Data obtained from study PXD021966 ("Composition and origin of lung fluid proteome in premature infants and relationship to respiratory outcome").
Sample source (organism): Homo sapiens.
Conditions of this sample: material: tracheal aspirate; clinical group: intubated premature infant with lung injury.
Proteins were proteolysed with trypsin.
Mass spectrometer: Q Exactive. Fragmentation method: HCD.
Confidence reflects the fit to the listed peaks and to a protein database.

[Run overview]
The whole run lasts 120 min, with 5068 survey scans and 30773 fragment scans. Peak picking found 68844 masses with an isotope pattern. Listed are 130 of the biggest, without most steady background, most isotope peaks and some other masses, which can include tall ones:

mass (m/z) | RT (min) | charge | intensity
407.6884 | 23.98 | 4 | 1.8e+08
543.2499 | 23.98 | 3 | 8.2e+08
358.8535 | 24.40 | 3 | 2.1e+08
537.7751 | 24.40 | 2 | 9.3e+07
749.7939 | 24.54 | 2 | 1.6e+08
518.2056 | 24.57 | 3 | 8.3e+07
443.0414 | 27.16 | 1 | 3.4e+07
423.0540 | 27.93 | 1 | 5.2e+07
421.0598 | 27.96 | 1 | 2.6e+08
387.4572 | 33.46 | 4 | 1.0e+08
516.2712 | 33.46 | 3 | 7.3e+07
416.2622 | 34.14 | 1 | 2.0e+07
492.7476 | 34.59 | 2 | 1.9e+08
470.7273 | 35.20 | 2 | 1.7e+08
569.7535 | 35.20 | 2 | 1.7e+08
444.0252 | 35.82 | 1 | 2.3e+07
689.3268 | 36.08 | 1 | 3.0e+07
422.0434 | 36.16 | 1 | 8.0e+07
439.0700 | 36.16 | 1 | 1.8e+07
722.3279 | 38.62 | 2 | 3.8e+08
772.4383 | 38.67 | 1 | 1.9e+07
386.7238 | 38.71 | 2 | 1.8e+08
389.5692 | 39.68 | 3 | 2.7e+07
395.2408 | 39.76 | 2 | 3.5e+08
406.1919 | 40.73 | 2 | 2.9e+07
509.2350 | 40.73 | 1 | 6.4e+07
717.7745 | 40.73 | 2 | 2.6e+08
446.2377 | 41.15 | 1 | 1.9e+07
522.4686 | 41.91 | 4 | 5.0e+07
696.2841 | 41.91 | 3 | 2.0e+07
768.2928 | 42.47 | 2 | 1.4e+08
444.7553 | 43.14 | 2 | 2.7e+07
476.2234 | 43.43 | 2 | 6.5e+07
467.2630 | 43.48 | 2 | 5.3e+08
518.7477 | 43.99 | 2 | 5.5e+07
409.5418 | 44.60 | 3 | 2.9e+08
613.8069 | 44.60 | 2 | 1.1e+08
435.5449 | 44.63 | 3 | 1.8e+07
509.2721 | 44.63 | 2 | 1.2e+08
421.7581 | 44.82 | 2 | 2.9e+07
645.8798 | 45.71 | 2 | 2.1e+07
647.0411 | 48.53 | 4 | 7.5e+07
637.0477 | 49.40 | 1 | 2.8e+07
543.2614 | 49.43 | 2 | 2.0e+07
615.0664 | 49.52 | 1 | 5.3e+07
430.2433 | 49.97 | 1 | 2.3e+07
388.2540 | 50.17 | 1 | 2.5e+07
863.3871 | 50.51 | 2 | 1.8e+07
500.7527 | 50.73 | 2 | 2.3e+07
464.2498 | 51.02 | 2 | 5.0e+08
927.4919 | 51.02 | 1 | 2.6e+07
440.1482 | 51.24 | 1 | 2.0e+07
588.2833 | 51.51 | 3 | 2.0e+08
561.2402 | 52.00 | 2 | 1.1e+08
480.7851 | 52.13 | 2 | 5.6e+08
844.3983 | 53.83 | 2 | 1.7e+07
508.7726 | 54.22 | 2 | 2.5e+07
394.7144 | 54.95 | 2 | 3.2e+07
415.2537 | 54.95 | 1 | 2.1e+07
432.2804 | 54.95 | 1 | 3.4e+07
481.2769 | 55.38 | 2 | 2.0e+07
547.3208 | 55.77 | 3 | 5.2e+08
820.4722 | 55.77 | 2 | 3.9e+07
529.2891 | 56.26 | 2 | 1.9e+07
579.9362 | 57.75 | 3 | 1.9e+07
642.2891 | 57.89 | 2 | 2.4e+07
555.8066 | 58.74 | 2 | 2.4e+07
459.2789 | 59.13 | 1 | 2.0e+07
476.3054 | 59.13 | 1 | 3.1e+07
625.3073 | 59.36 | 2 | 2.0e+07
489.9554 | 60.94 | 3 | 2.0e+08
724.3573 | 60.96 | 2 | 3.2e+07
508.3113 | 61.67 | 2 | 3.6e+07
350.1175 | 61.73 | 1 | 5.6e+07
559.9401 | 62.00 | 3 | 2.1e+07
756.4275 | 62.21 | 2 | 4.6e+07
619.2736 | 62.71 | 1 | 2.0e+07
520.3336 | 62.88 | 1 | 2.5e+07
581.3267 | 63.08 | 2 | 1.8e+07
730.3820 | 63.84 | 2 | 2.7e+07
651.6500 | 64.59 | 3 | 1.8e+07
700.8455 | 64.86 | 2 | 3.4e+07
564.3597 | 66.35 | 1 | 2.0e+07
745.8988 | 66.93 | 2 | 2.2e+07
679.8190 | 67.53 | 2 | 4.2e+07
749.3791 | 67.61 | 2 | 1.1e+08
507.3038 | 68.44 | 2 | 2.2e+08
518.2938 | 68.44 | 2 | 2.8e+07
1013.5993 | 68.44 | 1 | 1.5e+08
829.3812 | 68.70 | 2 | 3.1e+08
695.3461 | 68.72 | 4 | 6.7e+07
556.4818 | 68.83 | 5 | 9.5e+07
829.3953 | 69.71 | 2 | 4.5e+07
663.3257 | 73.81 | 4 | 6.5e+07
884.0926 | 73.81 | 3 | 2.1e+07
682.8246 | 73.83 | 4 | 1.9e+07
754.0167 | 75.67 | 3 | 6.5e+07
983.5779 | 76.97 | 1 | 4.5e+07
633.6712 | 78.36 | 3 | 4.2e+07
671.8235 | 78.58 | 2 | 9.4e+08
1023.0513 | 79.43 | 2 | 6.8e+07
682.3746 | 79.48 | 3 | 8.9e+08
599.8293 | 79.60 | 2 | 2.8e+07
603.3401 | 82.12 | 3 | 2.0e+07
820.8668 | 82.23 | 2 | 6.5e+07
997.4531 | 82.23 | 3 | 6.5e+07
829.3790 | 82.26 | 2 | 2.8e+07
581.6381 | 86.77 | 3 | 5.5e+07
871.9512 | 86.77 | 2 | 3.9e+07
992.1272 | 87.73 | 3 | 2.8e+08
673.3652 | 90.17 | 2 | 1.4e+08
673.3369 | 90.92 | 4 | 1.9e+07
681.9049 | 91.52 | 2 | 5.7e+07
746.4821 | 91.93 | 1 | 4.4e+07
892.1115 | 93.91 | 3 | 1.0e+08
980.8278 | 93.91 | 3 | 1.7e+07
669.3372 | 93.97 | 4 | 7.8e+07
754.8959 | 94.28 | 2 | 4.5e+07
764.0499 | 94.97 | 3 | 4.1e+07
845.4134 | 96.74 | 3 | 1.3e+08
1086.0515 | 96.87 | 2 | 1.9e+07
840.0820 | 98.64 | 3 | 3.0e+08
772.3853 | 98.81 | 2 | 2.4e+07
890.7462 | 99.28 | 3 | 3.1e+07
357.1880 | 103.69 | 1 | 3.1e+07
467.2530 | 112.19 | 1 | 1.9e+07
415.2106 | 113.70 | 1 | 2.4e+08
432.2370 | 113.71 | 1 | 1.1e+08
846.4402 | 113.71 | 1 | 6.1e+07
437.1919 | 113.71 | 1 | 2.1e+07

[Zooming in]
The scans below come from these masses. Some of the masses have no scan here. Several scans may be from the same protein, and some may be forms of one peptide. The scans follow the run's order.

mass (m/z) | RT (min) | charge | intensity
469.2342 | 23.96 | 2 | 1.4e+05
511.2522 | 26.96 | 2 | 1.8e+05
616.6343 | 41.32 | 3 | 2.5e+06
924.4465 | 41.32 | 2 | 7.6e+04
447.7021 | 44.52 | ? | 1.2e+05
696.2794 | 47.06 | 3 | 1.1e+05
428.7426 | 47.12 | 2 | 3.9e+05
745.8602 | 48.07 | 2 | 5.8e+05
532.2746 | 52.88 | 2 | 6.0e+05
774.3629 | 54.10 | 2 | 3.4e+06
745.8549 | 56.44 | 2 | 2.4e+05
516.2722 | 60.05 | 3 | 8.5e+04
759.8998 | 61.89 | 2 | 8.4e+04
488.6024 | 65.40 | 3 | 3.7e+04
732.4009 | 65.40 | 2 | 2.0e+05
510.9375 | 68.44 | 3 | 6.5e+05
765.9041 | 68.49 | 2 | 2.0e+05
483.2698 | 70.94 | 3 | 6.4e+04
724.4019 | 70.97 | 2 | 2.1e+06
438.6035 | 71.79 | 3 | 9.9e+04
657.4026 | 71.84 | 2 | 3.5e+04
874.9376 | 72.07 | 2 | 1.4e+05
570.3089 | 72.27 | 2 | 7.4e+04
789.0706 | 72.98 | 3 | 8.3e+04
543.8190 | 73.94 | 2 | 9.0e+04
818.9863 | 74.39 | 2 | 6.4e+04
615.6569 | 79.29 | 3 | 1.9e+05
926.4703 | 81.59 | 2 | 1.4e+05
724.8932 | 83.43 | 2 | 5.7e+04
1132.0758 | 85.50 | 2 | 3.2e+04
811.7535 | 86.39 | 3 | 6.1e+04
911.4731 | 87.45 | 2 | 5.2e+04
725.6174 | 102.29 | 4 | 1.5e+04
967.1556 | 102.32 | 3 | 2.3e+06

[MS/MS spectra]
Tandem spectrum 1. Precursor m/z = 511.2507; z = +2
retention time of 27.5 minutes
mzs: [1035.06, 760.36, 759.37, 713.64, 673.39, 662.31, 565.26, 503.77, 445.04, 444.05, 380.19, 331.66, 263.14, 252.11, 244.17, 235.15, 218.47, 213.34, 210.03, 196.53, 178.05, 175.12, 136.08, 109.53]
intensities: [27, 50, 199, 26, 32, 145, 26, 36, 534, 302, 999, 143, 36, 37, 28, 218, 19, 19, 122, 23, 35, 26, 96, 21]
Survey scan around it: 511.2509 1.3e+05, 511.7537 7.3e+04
Call: YVPPSSTDR - 0.99
Ions assigned: y1 = 175.12, y5 = 565.26, y6 = 662.31, y6++ = 331.66, y7 = 759.37, y7++ = 380.19, b2 = 263.14, a2 = 235.15, Y immonium = 136.08

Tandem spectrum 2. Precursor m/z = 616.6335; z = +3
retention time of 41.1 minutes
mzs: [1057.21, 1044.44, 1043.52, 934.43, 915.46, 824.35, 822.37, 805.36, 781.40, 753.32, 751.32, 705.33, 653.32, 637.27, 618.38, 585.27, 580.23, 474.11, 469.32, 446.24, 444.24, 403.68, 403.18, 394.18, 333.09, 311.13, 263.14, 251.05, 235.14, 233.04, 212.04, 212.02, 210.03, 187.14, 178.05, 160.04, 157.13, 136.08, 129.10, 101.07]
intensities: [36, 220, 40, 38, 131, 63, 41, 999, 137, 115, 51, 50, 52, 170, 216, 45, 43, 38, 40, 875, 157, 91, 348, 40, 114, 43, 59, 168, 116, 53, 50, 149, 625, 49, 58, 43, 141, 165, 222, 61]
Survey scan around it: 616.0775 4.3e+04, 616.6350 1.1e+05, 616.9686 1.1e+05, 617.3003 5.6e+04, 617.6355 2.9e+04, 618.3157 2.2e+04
Call: VYKPC(+57.02)GPIQPATC(+57.02)NSR - 0.90
Ions assigned: y5 = 637.27, y7 = 805.36, y7++ = 403.18, b2 = 263.14, b6 = 705.33, b8 = 915.46, b9 = 1043.52, y7-H2O++ = 394.18, a2 = 235.14, Q immonium = 101.07, Y immonium = 136.08

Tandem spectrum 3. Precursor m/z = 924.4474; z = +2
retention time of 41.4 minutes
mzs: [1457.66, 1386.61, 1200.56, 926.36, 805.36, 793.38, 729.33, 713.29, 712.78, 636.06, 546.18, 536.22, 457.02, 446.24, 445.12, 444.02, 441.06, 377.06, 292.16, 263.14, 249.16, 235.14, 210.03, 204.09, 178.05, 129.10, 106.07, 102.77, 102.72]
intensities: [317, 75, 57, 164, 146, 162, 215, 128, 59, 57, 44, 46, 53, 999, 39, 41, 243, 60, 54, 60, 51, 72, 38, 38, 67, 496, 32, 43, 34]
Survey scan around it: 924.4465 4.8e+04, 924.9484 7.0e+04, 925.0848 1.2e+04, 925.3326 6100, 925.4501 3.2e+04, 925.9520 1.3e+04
Call: VYKPC(+57.02)GPIQPATC(+57.02)NSR - 0.90
Ions assigned: y4 = 536.22, y7 = 805.36, y11 = 1200.56, y13 = 1457.66, y13++ = 729.33, y14++ = 793.38, b2 = 263.14, a2 = 235.14

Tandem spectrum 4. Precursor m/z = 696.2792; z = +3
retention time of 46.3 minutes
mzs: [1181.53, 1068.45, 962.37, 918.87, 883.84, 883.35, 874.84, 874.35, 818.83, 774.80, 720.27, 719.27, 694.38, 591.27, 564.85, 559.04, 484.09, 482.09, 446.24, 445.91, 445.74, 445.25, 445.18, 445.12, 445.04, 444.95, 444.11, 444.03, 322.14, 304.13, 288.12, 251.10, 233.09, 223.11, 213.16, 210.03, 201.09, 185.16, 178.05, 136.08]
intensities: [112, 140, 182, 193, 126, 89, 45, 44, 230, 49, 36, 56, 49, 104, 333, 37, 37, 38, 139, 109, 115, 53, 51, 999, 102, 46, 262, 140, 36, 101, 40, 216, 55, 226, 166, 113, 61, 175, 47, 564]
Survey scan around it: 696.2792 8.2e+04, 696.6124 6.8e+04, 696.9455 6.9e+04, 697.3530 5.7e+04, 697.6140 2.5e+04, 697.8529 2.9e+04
Call: YSAEAQAMQHQCTCCQER - 0.90
Ions assigned: y12++ = 719.27, y14++ = 818.83, y15++ = 883.35, y16++ = 918.87, y17++ = 962.37, b2 = 251.10, b3 = 322.14, y13-NH3++ = 774.80, y15-H2O++ = 874.35, y15-NH3++ = 874.84, b2-H2O = 233.09, b3-H2O = 304.13, a2 = 223.11, internal-SAE = 288.12, Y immonium = 136.08

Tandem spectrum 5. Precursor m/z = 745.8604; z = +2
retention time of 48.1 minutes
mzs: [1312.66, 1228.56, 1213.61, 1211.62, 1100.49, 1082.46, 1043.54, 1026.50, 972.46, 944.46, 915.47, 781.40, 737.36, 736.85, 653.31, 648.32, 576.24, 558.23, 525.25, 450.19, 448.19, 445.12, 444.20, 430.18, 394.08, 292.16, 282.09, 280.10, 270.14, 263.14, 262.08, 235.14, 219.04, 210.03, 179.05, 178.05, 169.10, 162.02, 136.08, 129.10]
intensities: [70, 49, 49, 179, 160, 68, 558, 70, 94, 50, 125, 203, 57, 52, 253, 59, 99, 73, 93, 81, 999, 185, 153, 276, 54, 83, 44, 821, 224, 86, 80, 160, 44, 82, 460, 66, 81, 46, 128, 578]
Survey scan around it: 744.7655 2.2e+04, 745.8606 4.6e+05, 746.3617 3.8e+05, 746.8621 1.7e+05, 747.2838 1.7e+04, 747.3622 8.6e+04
Compared with scan 2, this peptide measures about 357.17 Da lighter. The peaks in common include scan 2's b2, b8 and b9. Moved by the same mass: that scan's y5 to 280.10 (y2 here), y7 to 448.19 (y4 here).
Call: VYKPC(+57.02)GPIQPATC(+57.02) - 0.99
Ions assigned: y1 = 179.05, y2 = 280.10, y4 = 448.19, y5 = 576.24, y10 = 1100.49, y11 = 1228.56, b2 = 263.14, b5 = 648.32, b8 = 915.47, b9 = 1043.54, b11 = 1211.62, b12 = 1312.66, y2-H2O = 262.08, y4-H2O = 430.18, y5-H2O = 558.23, y10-H2O = 1082.46, b9-NH3 = 1026.50, a2 = 235.14, parent-H2O++ = 736.85, parent-NH3++ = 737.36, internal-PA = 169.10, internal-PAT = 270.14, internal-YK = 292.16, internal-PC(+57.02)GPI = 525.25, internal-PC(+57.02)GPIQ = 653.31, Y immonium = 136.08

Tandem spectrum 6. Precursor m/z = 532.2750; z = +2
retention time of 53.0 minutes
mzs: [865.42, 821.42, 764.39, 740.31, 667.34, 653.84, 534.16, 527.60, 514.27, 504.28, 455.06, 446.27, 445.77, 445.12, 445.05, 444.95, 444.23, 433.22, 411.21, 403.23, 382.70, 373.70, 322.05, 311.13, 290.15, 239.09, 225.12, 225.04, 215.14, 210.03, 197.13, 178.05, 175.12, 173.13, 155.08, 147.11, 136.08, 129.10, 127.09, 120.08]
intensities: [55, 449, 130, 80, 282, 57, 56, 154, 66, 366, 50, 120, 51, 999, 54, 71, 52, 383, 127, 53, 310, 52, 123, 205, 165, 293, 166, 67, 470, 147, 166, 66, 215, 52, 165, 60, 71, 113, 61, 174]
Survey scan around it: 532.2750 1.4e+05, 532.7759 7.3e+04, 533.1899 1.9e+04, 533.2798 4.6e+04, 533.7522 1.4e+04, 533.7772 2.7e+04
Call: ELGPYTLDR - 0.99
Ions assigned: y1 = 175.12, y2 = 290.15, y3 = 403.23, y4 = 504.28, y5 = 667.34, y6 = 764.39, y6++ = 382.70, y7 = 821.42, y7++ = 411.21, y6-H2O++ = 373.70, b2-H2O = 225.12, a2 = 215.14, internal-GP-CO = 127.09, internal-GP = 155.08, Y immonium = 136.08

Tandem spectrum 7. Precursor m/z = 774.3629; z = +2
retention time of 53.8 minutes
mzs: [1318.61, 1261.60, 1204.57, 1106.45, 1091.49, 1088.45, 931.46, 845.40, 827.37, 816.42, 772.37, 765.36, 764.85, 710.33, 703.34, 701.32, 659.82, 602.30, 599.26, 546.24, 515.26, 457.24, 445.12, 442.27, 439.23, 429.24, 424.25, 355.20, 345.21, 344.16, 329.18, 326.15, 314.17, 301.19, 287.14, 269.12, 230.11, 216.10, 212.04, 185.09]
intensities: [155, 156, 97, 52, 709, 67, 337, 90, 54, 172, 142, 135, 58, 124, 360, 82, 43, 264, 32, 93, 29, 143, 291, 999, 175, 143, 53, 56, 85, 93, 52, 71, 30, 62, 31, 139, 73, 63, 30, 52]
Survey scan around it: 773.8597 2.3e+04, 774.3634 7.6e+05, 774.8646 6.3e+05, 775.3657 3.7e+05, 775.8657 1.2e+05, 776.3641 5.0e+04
Call: GATGGLC(+57.02)DLTC(+57.02)PPTK - 0.99
Ions assigned: y3 = 345.21, y4 = 442.27, y5 = 602.30, y6 = 703.34, y7 = 816.42, y8 = 931.46, y9 = 1091.49, y9++ = 546.24, y10 = 1204.57, y11 = 1261.60, y12 = 1318.61, y12++ = 659.82, y13++ = 710.33, b3 = 230.11, b4 = 287.14, b5 = 344.16, b6 = 457.24, b11 = 1106.45, y4-H2O = 424.25, y13-H2O++ = 701.32, b4-H2O = 269.12, b5-H2O = 326.15, b6-H2O = 439.23, b7-H2O = 599.26, b9-H2O = 827.37, b11-H2O = 1088.45, a6 = 429.24, parent-H2O++ = 765.36, internal-TGG = 216.10, internal-TGGL = 329.18

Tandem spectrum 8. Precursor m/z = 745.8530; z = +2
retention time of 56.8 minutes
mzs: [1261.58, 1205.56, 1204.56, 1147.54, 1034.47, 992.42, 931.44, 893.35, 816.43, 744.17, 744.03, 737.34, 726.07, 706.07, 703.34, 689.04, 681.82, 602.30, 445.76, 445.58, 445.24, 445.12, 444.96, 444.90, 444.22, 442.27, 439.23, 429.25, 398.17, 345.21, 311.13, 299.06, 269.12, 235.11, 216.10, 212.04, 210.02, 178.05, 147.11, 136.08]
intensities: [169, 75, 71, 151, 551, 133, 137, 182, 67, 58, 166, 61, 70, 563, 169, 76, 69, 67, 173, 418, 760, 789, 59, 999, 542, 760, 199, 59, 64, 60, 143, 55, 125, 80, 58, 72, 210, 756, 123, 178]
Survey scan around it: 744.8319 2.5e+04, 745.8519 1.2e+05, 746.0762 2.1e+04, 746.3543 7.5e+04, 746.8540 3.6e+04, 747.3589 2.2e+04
Relative to scan 7, this peptide measures about 57.02 Da lighter. Shared peaks include that scan's y3, y4, y5, y6, y7, y8, y10 and y11.
Call: ATGGLC(+57.02)DLTC(+57.02)PPTK - 0.98
Ions assigned: y1 = 147.11, y3 = 345.21, y4 = 442.27, y5 = 602.30, y6 = 703.34, y7 = 816.43, y8 = 931.44, y10 = 1204.56, y11 = 1261.58, b4-H2O = 269.12, parent-NH3++ = 737.34, y10 13C = 1205.56

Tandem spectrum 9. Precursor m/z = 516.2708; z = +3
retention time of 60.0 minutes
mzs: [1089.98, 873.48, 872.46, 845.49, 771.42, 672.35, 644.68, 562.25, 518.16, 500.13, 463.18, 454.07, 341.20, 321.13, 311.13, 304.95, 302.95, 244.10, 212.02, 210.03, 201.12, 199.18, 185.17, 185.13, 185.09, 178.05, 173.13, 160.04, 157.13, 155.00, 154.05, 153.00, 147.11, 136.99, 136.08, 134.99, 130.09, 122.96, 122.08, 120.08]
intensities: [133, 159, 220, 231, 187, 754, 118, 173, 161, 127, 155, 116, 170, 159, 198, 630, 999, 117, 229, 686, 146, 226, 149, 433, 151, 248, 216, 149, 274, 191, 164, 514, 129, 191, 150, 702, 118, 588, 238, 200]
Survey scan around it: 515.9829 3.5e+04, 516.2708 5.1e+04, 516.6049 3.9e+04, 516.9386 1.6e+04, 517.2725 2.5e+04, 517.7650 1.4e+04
Call: SM(+15.99)DIVLTVTMVHGK - 0.99
Ions assigned: y1 = 147.11, y3 = 341.20, y6 = 672.35, y7 = 771.42, y8 = 872.46, b4 = 463.18, b5 = 562.25, y1-NH3 = 130.09

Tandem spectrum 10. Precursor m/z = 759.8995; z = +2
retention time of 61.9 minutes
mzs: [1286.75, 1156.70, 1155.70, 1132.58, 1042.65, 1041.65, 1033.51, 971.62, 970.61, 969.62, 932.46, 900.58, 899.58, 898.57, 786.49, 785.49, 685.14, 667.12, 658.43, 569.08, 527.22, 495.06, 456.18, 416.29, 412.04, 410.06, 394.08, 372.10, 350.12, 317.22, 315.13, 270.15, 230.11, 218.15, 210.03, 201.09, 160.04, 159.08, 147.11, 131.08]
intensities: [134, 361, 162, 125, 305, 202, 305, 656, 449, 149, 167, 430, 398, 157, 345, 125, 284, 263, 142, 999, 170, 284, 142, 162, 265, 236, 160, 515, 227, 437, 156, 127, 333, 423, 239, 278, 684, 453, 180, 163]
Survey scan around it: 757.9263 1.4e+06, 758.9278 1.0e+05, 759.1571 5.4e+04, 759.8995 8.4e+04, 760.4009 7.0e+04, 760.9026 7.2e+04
Call: VTSVVTGFNNLPDR - 0.60; else another sequence or form - 0.40
Ions assigned: y8 = 932.46, y9 = 1033.51, y10 = 1132.58, b3-H2O = 270.15

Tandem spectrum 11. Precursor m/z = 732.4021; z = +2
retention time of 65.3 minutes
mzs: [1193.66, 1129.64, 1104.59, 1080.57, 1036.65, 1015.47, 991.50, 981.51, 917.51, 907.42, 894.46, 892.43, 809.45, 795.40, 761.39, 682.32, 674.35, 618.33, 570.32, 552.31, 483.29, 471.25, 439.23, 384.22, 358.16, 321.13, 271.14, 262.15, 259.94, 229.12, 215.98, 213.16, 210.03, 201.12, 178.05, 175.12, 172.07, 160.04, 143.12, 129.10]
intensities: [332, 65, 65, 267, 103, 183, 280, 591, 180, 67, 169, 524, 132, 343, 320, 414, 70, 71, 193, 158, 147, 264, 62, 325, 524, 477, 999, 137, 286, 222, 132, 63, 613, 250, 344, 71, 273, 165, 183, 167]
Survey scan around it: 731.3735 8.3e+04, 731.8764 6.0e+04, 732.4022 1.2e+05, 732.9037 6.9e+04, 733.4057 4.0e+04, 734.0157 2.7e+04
Call: NGVLVSVLGTTTM(+15.99)R - 0.99
Ions assigned: y1 = 175.12, y6 = 682.32, y7 = 795.40, y9 = 981.51, y10 = 1080.57, y11 = 1193.66, b2 = 172.07, b3 = 271.14, b4 = 384.22, b5 = 483.29, y6-CH4SO = 618.33, y8-NH3++ = 439.23, y9-CH4SO = 917.51, b6-H2O = 552.31, internal-VL = 213.16

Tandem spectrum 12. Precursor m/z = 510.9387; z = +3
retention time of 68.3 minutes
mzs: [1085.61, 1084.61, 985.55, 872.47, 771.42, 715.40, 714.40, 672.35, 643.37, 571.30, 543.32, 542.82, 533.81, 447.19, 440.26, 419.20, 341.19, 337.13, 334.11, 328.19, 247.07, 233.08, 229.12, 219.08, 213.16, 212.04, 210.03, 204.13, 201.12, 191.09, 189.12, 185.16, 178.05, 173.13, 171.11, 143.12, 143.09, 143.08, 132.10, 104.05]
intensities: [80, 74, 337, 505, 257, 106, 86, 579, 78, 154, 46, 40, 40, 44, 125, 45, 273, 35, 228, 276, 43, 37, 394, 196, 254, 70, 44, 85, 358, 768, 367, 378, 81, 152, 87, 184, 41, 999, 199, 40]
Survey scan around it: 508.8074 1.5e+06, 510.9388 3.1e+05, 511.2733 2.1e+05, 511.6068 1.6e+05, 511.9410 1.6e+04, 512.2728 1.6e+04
Relative to scan 9, the neutral mass is about 16.00 Da lighter. Recurring here: that scan's y3, y6, y7 and y8. Moved by the same mass: that scan's b4 to 447.19.
Call: SMDIVLTVTMVHGK - 0.99
Ions assigned: y2 = 204.13, y3 = 341.19, y4 = 440.26, y5 = 571.30, y6 = 672.35, y7 = 771.42, y8 = 872.47, y9 = 985.55, y10 = 1084.61, y10++ = 542.82, b2 = 219.08, b3 = 334.11, b4 = 447.19, y10-H2O++ = 533.81, a2 = 191.09, a4 = 419.20, internal-TV-CO = 173.13, internal-IV-CO = 185.16, internal-TV = 201.12, internal-IV = 213.16, internal-DI = 229.12, internal-MD = 247.07, internal-DIV = 328.19, M immonium = 104.05, y10++ 13C = 543.32, y10 13C = 1085.61

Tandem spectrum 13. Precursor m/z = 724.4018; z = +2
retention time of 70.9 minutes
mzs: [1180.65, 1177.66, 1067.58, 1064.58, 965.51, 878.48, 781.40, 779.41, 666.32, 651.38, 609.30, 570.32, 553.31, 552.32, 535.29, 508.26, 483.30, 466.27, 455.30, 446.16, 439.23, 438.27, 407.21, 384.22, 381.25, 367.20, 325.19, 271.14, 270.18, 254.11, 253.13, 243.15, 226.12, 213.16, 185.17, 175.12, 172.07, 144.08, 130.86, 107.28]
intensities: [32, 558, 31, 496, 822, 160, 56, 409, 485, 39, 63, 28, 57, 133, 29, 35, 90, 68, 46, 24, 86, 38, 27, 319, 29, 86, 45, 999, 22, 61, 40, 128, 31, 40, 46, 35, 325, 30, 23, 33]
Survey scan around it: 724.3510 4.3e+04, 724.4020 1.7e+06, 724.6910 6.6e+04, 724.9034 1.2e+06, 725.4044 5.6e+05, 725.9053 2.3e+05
Against scan 11, the neutral mass is about 16.00 Da lighter. Shared peaks include scan 11's b2, b3, b4, b5 and y1. Moved by the same mass: that scan's y6 to 666.32, y7 to 779.41, y9 to 965.51, y10 to 1064.58, y11 to 1177.66.
Call: NGVLVSVLGTTTMR - 0.99
Ions assigned: y1 = 175.12, y3 = 407.21, y4 = 508.26, y5 = 609.30, y6 = 666.32, y7 = 779.41, y8 = 878.48, y9 = 965.51, y10 = 1064.58, y11 = 1177.66, b2 = 172.07, b3 = 271.14, b4 = 384.22, b5 = 483.30, b6 = 570.32, b3-H2O = 253.13, b3-NH3 = 254.11, b4-NH3 = 367.20, b5-NH3 = 466.27, b6-H2O = 552.32, b7-H2O = 651.38, a2 = 144.08, a3 = 243.15, a5 = 455.30, internal-VL-CO = 185.17, internal-VL = 213.16, internal-GVL = 270.18

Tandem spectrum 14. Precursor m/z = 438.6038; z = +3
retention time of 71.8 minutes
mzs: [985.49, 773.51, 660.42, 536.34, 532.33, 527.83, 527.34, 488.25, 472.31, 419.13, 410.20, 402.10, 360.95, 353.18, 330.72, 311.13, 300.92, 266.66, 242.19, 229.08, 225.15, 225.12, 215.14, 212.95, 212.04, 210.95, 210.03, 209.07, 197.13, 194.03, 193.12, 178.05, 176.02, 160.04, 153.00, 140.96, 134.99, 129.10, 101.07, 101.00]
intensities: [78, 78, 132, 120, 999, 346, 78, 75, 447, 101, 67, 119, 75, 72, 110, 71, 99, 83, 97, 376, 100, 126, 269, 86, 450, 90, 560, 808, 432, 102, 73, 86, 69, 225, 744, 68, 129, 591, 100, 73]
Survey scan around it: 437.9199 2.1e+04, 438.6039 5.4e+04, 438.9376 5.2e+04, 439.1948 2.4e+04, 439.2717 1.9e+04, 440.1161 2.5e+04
Call: ELQGLLKPLFR - 0.99
Ions assigned: y4 = 532.33, y4++ = 266.66, y5 = 660.42, y5++ = 330.72, y6 = 773.51, y8++ = 472.31, y9++ = 536.34, y9-NH3++ = 527.83, b2-H2O = 225.12, b3-H2O = 353.18, b4-H2O = 410.20, a2 = 215.14, Q immonium = 101.07

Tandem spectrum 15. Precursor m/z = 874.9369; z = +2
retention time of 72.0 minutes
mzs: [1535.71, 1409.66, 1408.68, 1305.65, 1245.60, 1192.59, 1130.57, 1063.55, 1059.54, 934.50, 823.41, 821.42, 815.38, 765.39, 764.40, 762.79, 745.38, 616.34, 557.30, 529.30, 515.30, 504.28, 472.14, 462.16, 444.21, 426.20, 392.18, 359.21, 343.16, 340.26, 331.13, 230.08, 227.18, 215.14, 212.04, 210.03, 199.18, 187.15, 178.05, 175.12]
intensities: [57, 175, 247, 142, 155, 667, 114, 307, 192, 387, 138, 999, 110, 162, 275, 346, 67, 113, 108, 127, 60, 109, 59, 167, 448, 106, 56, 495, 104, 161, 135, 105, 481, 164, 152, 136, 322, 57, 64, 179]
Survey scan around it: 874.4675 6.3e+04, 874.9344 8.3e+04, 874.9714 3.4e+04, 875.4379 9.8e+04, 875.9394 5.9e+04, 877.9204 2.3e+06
Against scan 6, this peptide measures about 685.32 Da heavier. The peaks in common include that scan's y1, y4, y6 and y7.
Call: LTNDIEELGPYTLDR - 0.99
Ions assigned: y1 = 175.12, y4 = 504.28, y6 = 764.40, y7 = 821.42, y8 = 934.50, y9 = 1063.55, y10 = 1192.59, b2 = 215.14, b4 = 444.21, b5 = 557.30, b7 = 815.38, b11 = 1245.60, b4-H2O = 426.20, a2 = 187.15, a5 = 529.30, internal-ND = 230.08, internal-TND = 331.13, internal-NDI = 343.16

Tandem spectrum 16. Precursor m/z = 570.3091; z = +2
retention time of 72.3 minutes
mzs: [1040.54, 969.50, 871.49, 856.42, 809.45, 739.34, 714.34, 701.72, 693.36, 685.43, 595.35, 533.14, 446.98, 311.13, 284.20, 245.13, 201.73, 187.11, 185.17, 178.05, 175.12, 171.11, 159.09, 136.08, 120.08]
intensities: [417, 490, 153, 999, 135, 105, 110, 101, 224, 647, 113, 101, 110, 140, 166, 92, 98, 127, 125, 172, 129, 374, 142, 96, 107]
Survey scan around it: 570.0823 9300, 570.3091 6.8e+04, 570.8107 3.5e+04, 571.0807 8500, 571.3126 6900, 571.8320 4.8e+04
Call: VAIYEEFLR - 0.99
Ions assigned: y1 = 175.12, y5 = 693.36, y6 = 856.42, y7 = 969.50, y8 = 1040.54, b2 = 171.11, b3 = 284.20, F immonium = 120.08, Y immonium = 136.08

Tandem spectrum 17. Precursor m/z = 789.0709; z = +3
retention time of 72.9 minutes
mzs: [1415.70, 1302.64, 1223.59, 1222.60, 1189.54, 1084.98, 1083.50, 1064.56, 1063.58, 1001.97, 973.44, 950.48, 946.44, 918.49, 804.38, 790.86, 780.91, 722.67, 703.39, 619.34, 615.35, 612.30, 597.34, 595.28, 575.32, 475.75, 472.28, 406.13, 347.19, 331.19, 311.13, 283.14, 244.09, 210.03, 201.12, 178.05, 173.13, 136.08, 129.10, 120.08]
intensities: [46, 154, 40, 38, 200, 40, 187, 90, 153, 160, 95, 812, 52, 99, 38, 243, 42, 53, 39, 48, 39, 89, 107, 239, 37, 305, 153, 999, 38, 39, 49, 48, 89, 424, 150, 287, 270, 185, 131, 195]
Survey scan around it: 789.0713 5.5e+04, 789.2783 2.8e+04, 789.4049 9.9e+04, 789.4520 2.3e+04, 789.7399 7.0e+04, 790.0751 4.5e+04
Call: KFDALQNENELLPTYEIAEK - 0.90
Ions assigned: y3 = 347.19, y8 = 950.48, y8++ = 475.75, y9 = 1063.58, b5 = 575.32, b6 = 703.39, b10 = 1189.54, b10++ = 595.28, b11 = 1302.64, b12 = 1415.70, y1-H2O = 129.10, F immonium = 120.08, Y immonium = 136.08

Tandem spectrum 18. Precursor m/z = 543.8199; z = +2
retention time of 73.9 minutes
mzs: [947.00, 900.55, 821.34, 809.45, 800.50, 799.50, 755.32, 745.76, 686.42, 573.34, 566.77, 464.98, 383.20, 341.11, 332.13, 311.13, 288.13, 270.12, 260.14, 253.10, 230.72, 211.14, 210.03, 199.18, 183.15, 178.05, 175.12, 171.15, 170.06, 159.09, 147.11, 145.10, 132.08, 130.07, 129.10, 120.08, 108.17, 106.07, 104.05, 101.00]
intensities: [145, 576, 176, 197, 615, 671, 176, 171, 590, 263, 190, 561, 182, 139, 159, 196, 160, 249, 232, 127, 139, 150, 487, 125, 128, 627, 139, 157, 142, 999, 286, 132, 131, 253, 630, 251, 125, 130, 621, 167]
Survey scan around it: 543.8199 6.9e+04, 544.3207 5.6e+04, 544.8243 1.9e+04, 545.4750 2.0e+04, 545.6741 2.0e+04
Call: WTILNALQK - 0.99
Ions assigned: y1 = 147.11, y5 = 573.34, y6 = 686.42, y7 = 799.50, y8 = 900.55, b2 = 288.13, y1-H2O = 129.10, b2-H2O = 270.12, a2 = 260.14, W immonium = 159.09

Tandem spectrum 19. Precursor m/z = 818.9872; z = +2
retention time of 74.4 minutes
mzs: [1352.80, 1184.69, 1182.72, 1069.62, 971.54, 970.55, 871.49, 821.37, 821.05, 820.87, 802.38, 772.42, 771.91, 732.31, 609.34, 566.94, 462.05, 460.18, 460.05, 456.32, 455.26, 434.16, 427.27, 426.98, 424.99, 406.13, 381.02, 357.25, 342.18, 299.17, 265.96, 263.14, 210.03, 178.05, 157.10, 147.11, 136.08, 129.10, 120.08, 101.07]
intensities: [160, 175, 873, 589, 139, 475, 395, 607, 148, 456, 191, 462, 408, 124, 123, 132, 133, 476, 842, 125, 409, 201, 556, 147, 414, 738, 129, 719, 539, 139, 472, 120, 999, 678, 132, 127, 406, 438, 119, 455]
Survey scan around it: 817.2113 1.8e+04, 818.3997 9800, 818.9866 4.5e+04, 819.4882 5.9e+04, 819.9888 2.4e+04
Call: GVQGIIVVNTEGIPIK - 0.99
Ions assigned: y1 = 147.11, y3 = 357.25, y8 = 871.49, y9 = 970.55, y10 = 1069.62, y11 = 1182.72, y13 = 1352.80, b2 = 157.10, b4 = 342.18, b5 = 455.26, a2 = 129.10, a5 = 427.27, internal-QGI = 299.17, Q immonium = 101.07

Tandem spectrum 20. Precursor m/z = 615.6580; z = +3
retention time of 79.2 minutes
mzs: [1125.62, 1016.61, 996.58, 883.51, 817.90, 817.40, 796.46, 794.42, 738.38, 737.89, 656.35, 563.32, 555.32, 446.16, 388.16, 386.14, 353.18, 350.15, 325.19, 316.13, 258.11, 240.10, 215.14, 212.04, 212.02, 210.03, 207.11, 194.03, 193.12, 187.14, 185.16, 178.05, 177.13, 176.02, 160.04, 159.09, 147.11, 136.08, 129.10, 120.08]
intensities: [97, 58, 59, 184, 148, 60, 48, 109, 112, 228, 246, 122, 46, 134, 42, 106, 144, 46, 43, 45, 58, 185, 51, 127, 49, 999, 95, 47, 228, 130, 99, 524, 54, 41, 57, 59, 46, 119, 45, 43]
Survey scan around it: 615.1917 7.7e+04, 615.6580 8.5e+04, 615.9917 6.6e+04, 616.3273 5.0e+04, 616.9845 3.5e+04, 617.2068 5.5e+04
Call: EQLYWELSQLTHGIK - 0.99
Ions assigned: y1 = 147.11, y5 = 555.32, y7 = 796.46, y8 = 883.51, y9 = 996.58, y10 = 1125.62, y10++ = 563.32, y11++ = 656.35, y12++ = 737.89, y13++ = 794.42, b2 = 258.11, y1-H2O = 129.10, b2-H2O = 240.10, b3-H2O = 353.18, Y immonium = 136.08, W immonium = 159.09

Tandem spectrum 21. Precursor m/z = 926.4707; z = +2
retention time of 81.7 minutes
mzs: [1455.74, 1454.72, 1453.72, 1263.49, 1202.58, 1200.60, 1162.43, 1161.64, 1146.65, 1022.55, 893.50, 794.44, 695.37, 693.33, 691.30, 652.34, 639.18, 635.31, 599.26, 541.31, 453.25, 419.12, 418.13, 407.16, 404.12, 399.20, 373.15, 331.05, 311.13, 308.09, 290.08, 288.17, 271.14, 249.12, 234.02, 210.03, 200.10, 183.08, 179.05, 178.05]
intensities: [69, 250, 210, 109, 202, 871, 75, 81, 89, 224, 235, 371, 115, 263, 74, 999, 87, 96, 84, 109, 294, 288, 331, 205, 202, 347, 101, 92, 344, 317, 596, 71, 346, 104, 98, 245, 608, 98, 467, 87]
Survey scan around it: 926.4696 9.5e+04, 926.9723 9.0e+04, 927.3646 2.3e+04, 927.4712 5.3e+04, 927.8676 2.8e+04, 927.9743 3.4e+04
Call: AQAQPGVPLGELGQVVEC(+57.02) - 0.90
Ions assigned: y1 = 179.05, y2 = 308.09, y3 = 407.16, y6 = 691.30, y11 = 1200.60, y14 = 1453.72, b2 = 200.10, b3 = 271.14, b4 = 399.20, b7 = 652.34, b12 = 1161.64, y2-H2O = 290.08, b2-NH3 = 183.08, b7-NH3 = 635.31, y14 13C = 1454.72

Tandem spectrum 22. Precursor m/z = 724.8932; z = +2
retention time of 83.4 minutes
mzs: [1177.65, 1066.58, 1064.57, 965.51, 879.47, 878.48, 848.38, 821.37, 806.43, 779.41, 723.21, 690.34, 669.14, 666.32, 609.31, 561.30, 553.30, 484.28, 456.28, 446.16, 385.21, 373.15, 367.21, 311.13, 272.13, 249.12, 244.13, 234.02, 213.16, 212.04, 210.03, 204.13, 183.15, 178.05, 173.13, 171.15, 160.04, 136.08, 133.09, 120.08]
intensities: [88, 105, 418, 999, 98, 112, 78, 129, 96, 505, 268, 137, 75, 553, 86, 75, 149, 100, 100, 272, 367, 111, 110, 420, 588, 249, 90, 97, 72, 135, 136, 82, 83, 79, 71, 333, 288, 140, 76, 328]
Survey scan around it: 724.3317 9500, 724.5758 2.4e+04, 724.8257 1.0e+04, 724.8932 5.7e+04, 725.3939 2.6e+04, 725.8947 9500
Relative to scan 13, the neutral mass is about 0.98 Da heavier. Shared peaks include that scan's y5, y6, y7, y8, y9, y10 and y11. Shifted by that mass: scan 13's b3 to 272.13, b4 to 385.21, b5 to 484.28.
Call: N(+0.98)GVLVSVLGTTTMR - 0.98
Ions assigned: y5 = 609.31, y6 = 666.32, y7 = 779.41, y8 = 878.48, y9 = 965.51, y10 = 1064.57, y11 = 1177.65, b3 = 272.13, b4 = 385.21, b5 = 484.28, b6-H2O = 553.30, a3 = 244.13, a5 = 456.28, internal-VL = 213.16

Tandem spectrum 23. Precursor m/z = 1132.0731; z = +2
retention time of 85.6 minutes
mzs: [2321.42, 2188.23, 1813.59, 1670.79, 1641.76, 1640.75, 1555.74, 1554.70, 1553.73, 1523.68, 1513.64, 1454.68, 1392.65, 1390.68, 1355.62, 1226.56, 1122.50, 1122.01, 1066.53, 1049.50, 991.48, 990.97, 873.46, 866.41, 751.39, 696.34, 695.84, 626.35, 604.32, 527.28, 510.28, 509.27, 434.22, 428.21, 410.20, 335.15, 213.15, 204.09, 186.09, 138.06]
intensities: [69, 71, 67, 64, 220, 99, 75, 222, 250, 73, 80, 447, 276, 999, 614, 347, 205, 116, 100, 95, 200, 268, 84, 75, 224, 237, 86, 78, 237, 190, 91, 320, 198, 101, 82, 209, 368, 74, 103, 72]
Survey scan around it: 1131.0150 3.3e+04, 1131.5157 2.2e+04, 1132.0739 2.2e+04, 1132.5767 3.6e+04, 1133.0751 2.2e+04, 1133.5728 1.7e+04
Call: LDAPIISYPPFPGNESNYLR - 0.90
Ions assigned: y9 = 1049.50, y12 = 1390.68, y12++ = 695.84, y13 = 1553.73, y14 = 1640.75, b5 = 510.28, b8 = 873.46, y19-H2O++ = 1066.53

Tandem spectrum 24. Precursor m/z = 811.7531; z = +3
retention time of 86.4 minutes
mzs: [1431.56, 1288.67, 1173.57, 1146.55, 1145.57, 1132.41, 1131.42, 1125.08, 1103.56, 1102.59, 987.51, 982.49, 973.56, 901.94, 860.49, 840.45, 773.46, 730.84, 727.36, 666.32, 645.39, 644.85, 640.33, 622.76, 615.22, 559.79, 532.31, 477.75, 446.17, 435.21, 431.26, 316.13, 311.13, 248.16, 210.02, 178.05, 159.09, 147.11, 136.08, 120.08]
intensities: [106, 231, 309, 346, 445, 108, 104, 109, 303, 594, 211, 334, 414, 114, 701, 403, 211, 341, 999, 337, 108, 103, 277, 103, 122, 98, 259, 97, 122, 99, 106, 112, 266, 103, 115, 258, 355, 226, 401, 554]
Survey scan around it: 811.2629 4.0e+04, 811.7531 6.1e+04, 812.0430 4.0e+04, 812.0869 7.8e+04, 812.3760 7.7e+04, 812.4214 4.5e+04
Call: SPGVDREQLYWELSQLTNGIK - 0.99
Ions assigned: y1 = 147.11, y4 = 431.26, y5 = 532.31, y6 = 645.39, y7 = 773.46, y8 = 860.49, y9 = 973.56, y10 = 1102.59, y11 = 1288.67, y11++ = 644.85, y19++ = 1125.08, b8++ = 435.21, b9 = 982.49, b10 = 1145.57, b11++ = 666.32, b12++ = 730.84, internal-WE = 316.13, Y immonium = 136.08, W immonium = 159.09

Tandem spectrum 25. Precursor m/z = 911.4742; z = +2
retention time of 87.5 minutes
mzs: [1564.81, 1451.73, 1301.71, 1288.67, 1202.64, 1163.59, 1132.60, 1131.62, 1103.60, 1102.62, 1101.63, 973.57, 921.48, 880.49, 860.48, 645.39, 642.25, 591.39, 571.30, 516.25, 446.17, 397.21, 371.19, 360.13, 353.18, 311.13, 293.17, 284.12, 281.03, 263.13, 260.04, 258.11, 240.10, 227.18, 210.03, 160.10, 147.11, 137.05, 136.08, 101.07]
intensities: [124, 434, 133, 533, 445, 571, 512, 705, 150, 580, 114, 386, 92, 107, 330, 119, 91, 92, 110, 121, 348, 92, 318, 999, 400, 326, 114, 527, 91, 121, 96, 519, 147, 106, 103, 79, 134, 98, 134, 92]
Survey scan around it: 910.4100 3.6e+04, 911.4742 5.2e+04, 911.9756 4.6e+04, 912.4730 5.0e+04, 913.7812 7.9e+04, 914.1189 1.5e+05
Compared with scan 24, the neutral mass is about 611.30 Da lighter. Shared peaks include that scan's y1, y6, y8, y9, y10 and y11. Shifted by that mass: scan 24's b9 to 371.19 (b3 here).
Call: EQLYWELSQLTNGIK - 0.99
Ions assigned: y1 = 147.11, y6 = 645.39, y8 = 860.48, y9 = 973.57, y10 = 1102.62, y11 = 1288.67, y12 = 1451.73, y13 = 1564.81, b2 = 258.11, b3 = 371.19, b2-H2O = 240.10, b3-H2O = 353.18, b4-H2O = 516.25, Q immonium = 101.07, Y immonium = 136.08

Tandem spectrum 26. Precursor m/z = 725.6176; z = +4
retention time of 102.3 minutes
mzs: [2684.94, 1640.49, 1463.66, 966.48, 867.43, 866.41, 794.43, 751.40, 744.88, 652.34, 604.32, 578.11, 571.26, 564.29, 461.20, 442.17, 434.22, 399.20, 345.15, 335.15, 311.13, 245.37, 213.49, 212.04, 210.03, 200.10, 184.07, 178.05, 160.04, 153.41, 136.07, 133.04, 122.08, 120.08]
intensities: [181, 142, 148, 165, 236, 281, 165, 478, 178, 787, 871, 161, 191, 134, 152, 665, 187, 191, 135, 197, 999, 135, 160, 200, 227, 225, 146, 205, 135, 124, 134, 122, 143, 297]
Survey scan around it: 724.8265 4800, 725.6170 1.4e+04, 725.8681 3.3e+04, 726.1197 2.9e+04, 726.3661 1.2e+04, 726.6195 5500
Against scan 21, the neutral mass is about 1047.51 Da heavier. Recurring here: that scan's b2, b4 and b7.
Call: AQAQPGVPLGELGQVVEC(+57.02)SLDFGLVC(+57.02)R - 0.90
Ions assigned: y2 = 335.15, y3 = 434.22, y5 = 604.32, y6 = 751.40, y7 = 866.41, b2 = 200.10, b4 = 399.20, b7 = 652.34, F immonium = 120.08, C(cam) immonium = 133.04

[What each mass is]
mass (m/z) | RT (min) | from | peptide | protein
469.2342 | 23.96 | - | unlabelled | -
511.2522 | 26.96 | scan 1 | YVPPSSTDR | MUC1
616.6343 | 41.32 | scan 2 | VYKPC(+57.02)GPIQPATC(+57.02)NSR | MUC5B
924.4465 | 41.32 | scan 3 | VYKPC(+57.02)GPIQPATC(+57.02)NSR | MUC5B
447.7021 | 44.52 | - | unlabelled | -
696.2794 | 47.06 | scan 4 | YSAEAQAMQHQCTCCQER | MUC5B
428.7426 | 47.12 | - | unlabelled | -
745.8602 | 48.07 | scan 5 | VYKPC(+57.02)GPIQPATC(+57.02) | MUC5B
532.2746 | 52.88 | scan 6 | ELGPYTLDR | MUC16
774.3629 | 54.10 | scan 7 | GATGGLC(+57.02)DLTC(+57.02)PPTK | MUC5B
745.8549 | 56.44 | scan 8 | ATGGLC(+57.02)DLTC(+57.02)PPTK | MUC5B
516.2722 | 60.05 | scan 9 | SM(+15.99)DIVLTVTMVHGK | MUC5B
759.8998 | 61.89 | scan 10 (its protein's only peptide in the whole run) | VTSVVTGFNNLPDR (uncertain) | B3GNT2, if the peptide is right (rests on one peptide)
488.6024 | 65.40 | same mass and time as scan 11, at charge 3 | NGVLVSVLGTTTM(+15.99)R | MUC5B
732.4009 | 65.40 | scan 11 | NGVLVSVLGTTTM(+15.99)R | MUC5B
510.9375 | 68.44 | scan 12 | SMDIVLTVTMVHGK | MUC5B
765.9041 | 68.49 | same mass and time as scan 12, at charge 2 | SMDIVLTVTMVHGK | MUC5B
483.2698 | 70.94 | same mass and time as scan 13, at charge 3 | NGVLVSVLGTTTMR | MUC5B
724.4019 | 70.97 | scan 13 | NGVLVSVLGTTTMR | MUC5B
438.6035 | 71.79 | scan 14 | ELQGLLKPLFR | MUC16
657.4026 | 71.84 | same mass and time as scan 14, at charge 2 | ELQGLLKPLFR | MUC16
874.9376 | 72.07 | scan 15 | LTNDIEELGPYTLDR | MUC16
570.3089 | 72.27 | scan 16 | VAIYEEFLR | MUC16
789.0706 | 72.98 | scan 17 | KFDALQNENELLPTYEIAEK | RSPH4A
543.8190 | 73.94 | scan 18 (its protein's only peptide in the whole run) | WTILNALQK | TSPAN19 (rests on one peptide)
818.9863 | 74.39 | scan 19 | GVQGIIVVNTEGIPIK | DYNLRB1
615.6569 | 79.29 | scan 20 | EQLYWELSQLTHGIK | MUC16
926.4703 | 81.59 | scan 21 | AQAQPGVPLGELGQVVEC(+57.02) | MUC5B
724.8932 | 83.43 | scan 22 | N(+0.98)GVLVSVLGTTTMR | MUC5B
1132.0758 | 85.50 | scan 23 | LDAPIISYPPFPGNESNYLR | RSPH4A
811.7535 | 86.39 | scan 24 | SPGVDREQLYWELSQLTNGIK | MUC16
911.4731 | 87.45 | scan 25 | EQLYWELSQLTNGIK | MUC16
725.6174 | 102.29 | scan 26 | AQAQPGVPLGELGQVVEC(+57.02)SLDFGLVC(+57.02)R | MUC5B
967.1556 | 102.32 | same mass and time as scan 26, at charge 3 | AQAQPGVPLGELGQVVEC(+57.02)SLDFGLVC(+57.02)R | MUC5B

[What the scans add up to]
- Scans 2, 3, 4, 5, 7, 8, 9, 11, 12, 13, 21, 22 and 26: 9 peptides of Mucin-5B (MUC5B, Q9HC84). These scans cover residues 4176-4202, 5142-5155, 5174-5187, 5349-5379 and 5691-5708 of its 5762 residues.
- Scans 6, 14, 15, 16, 20, 24 and 25: 7 peptides of Mucin-16 (MUC16, Q8WXI7). These scans cover residues 12105-12115, 12175-12183, 12325-12339, 12624-12644, 12941-12955 and 14405-14413 of its 14507 residues.
- Scans 17 and 23: 2 peptides of Radial spoke head protein 4 homolog A (RSPH4A, Q5TD94). These scans cover residues 267-286 and 466-485 of its 716 residues.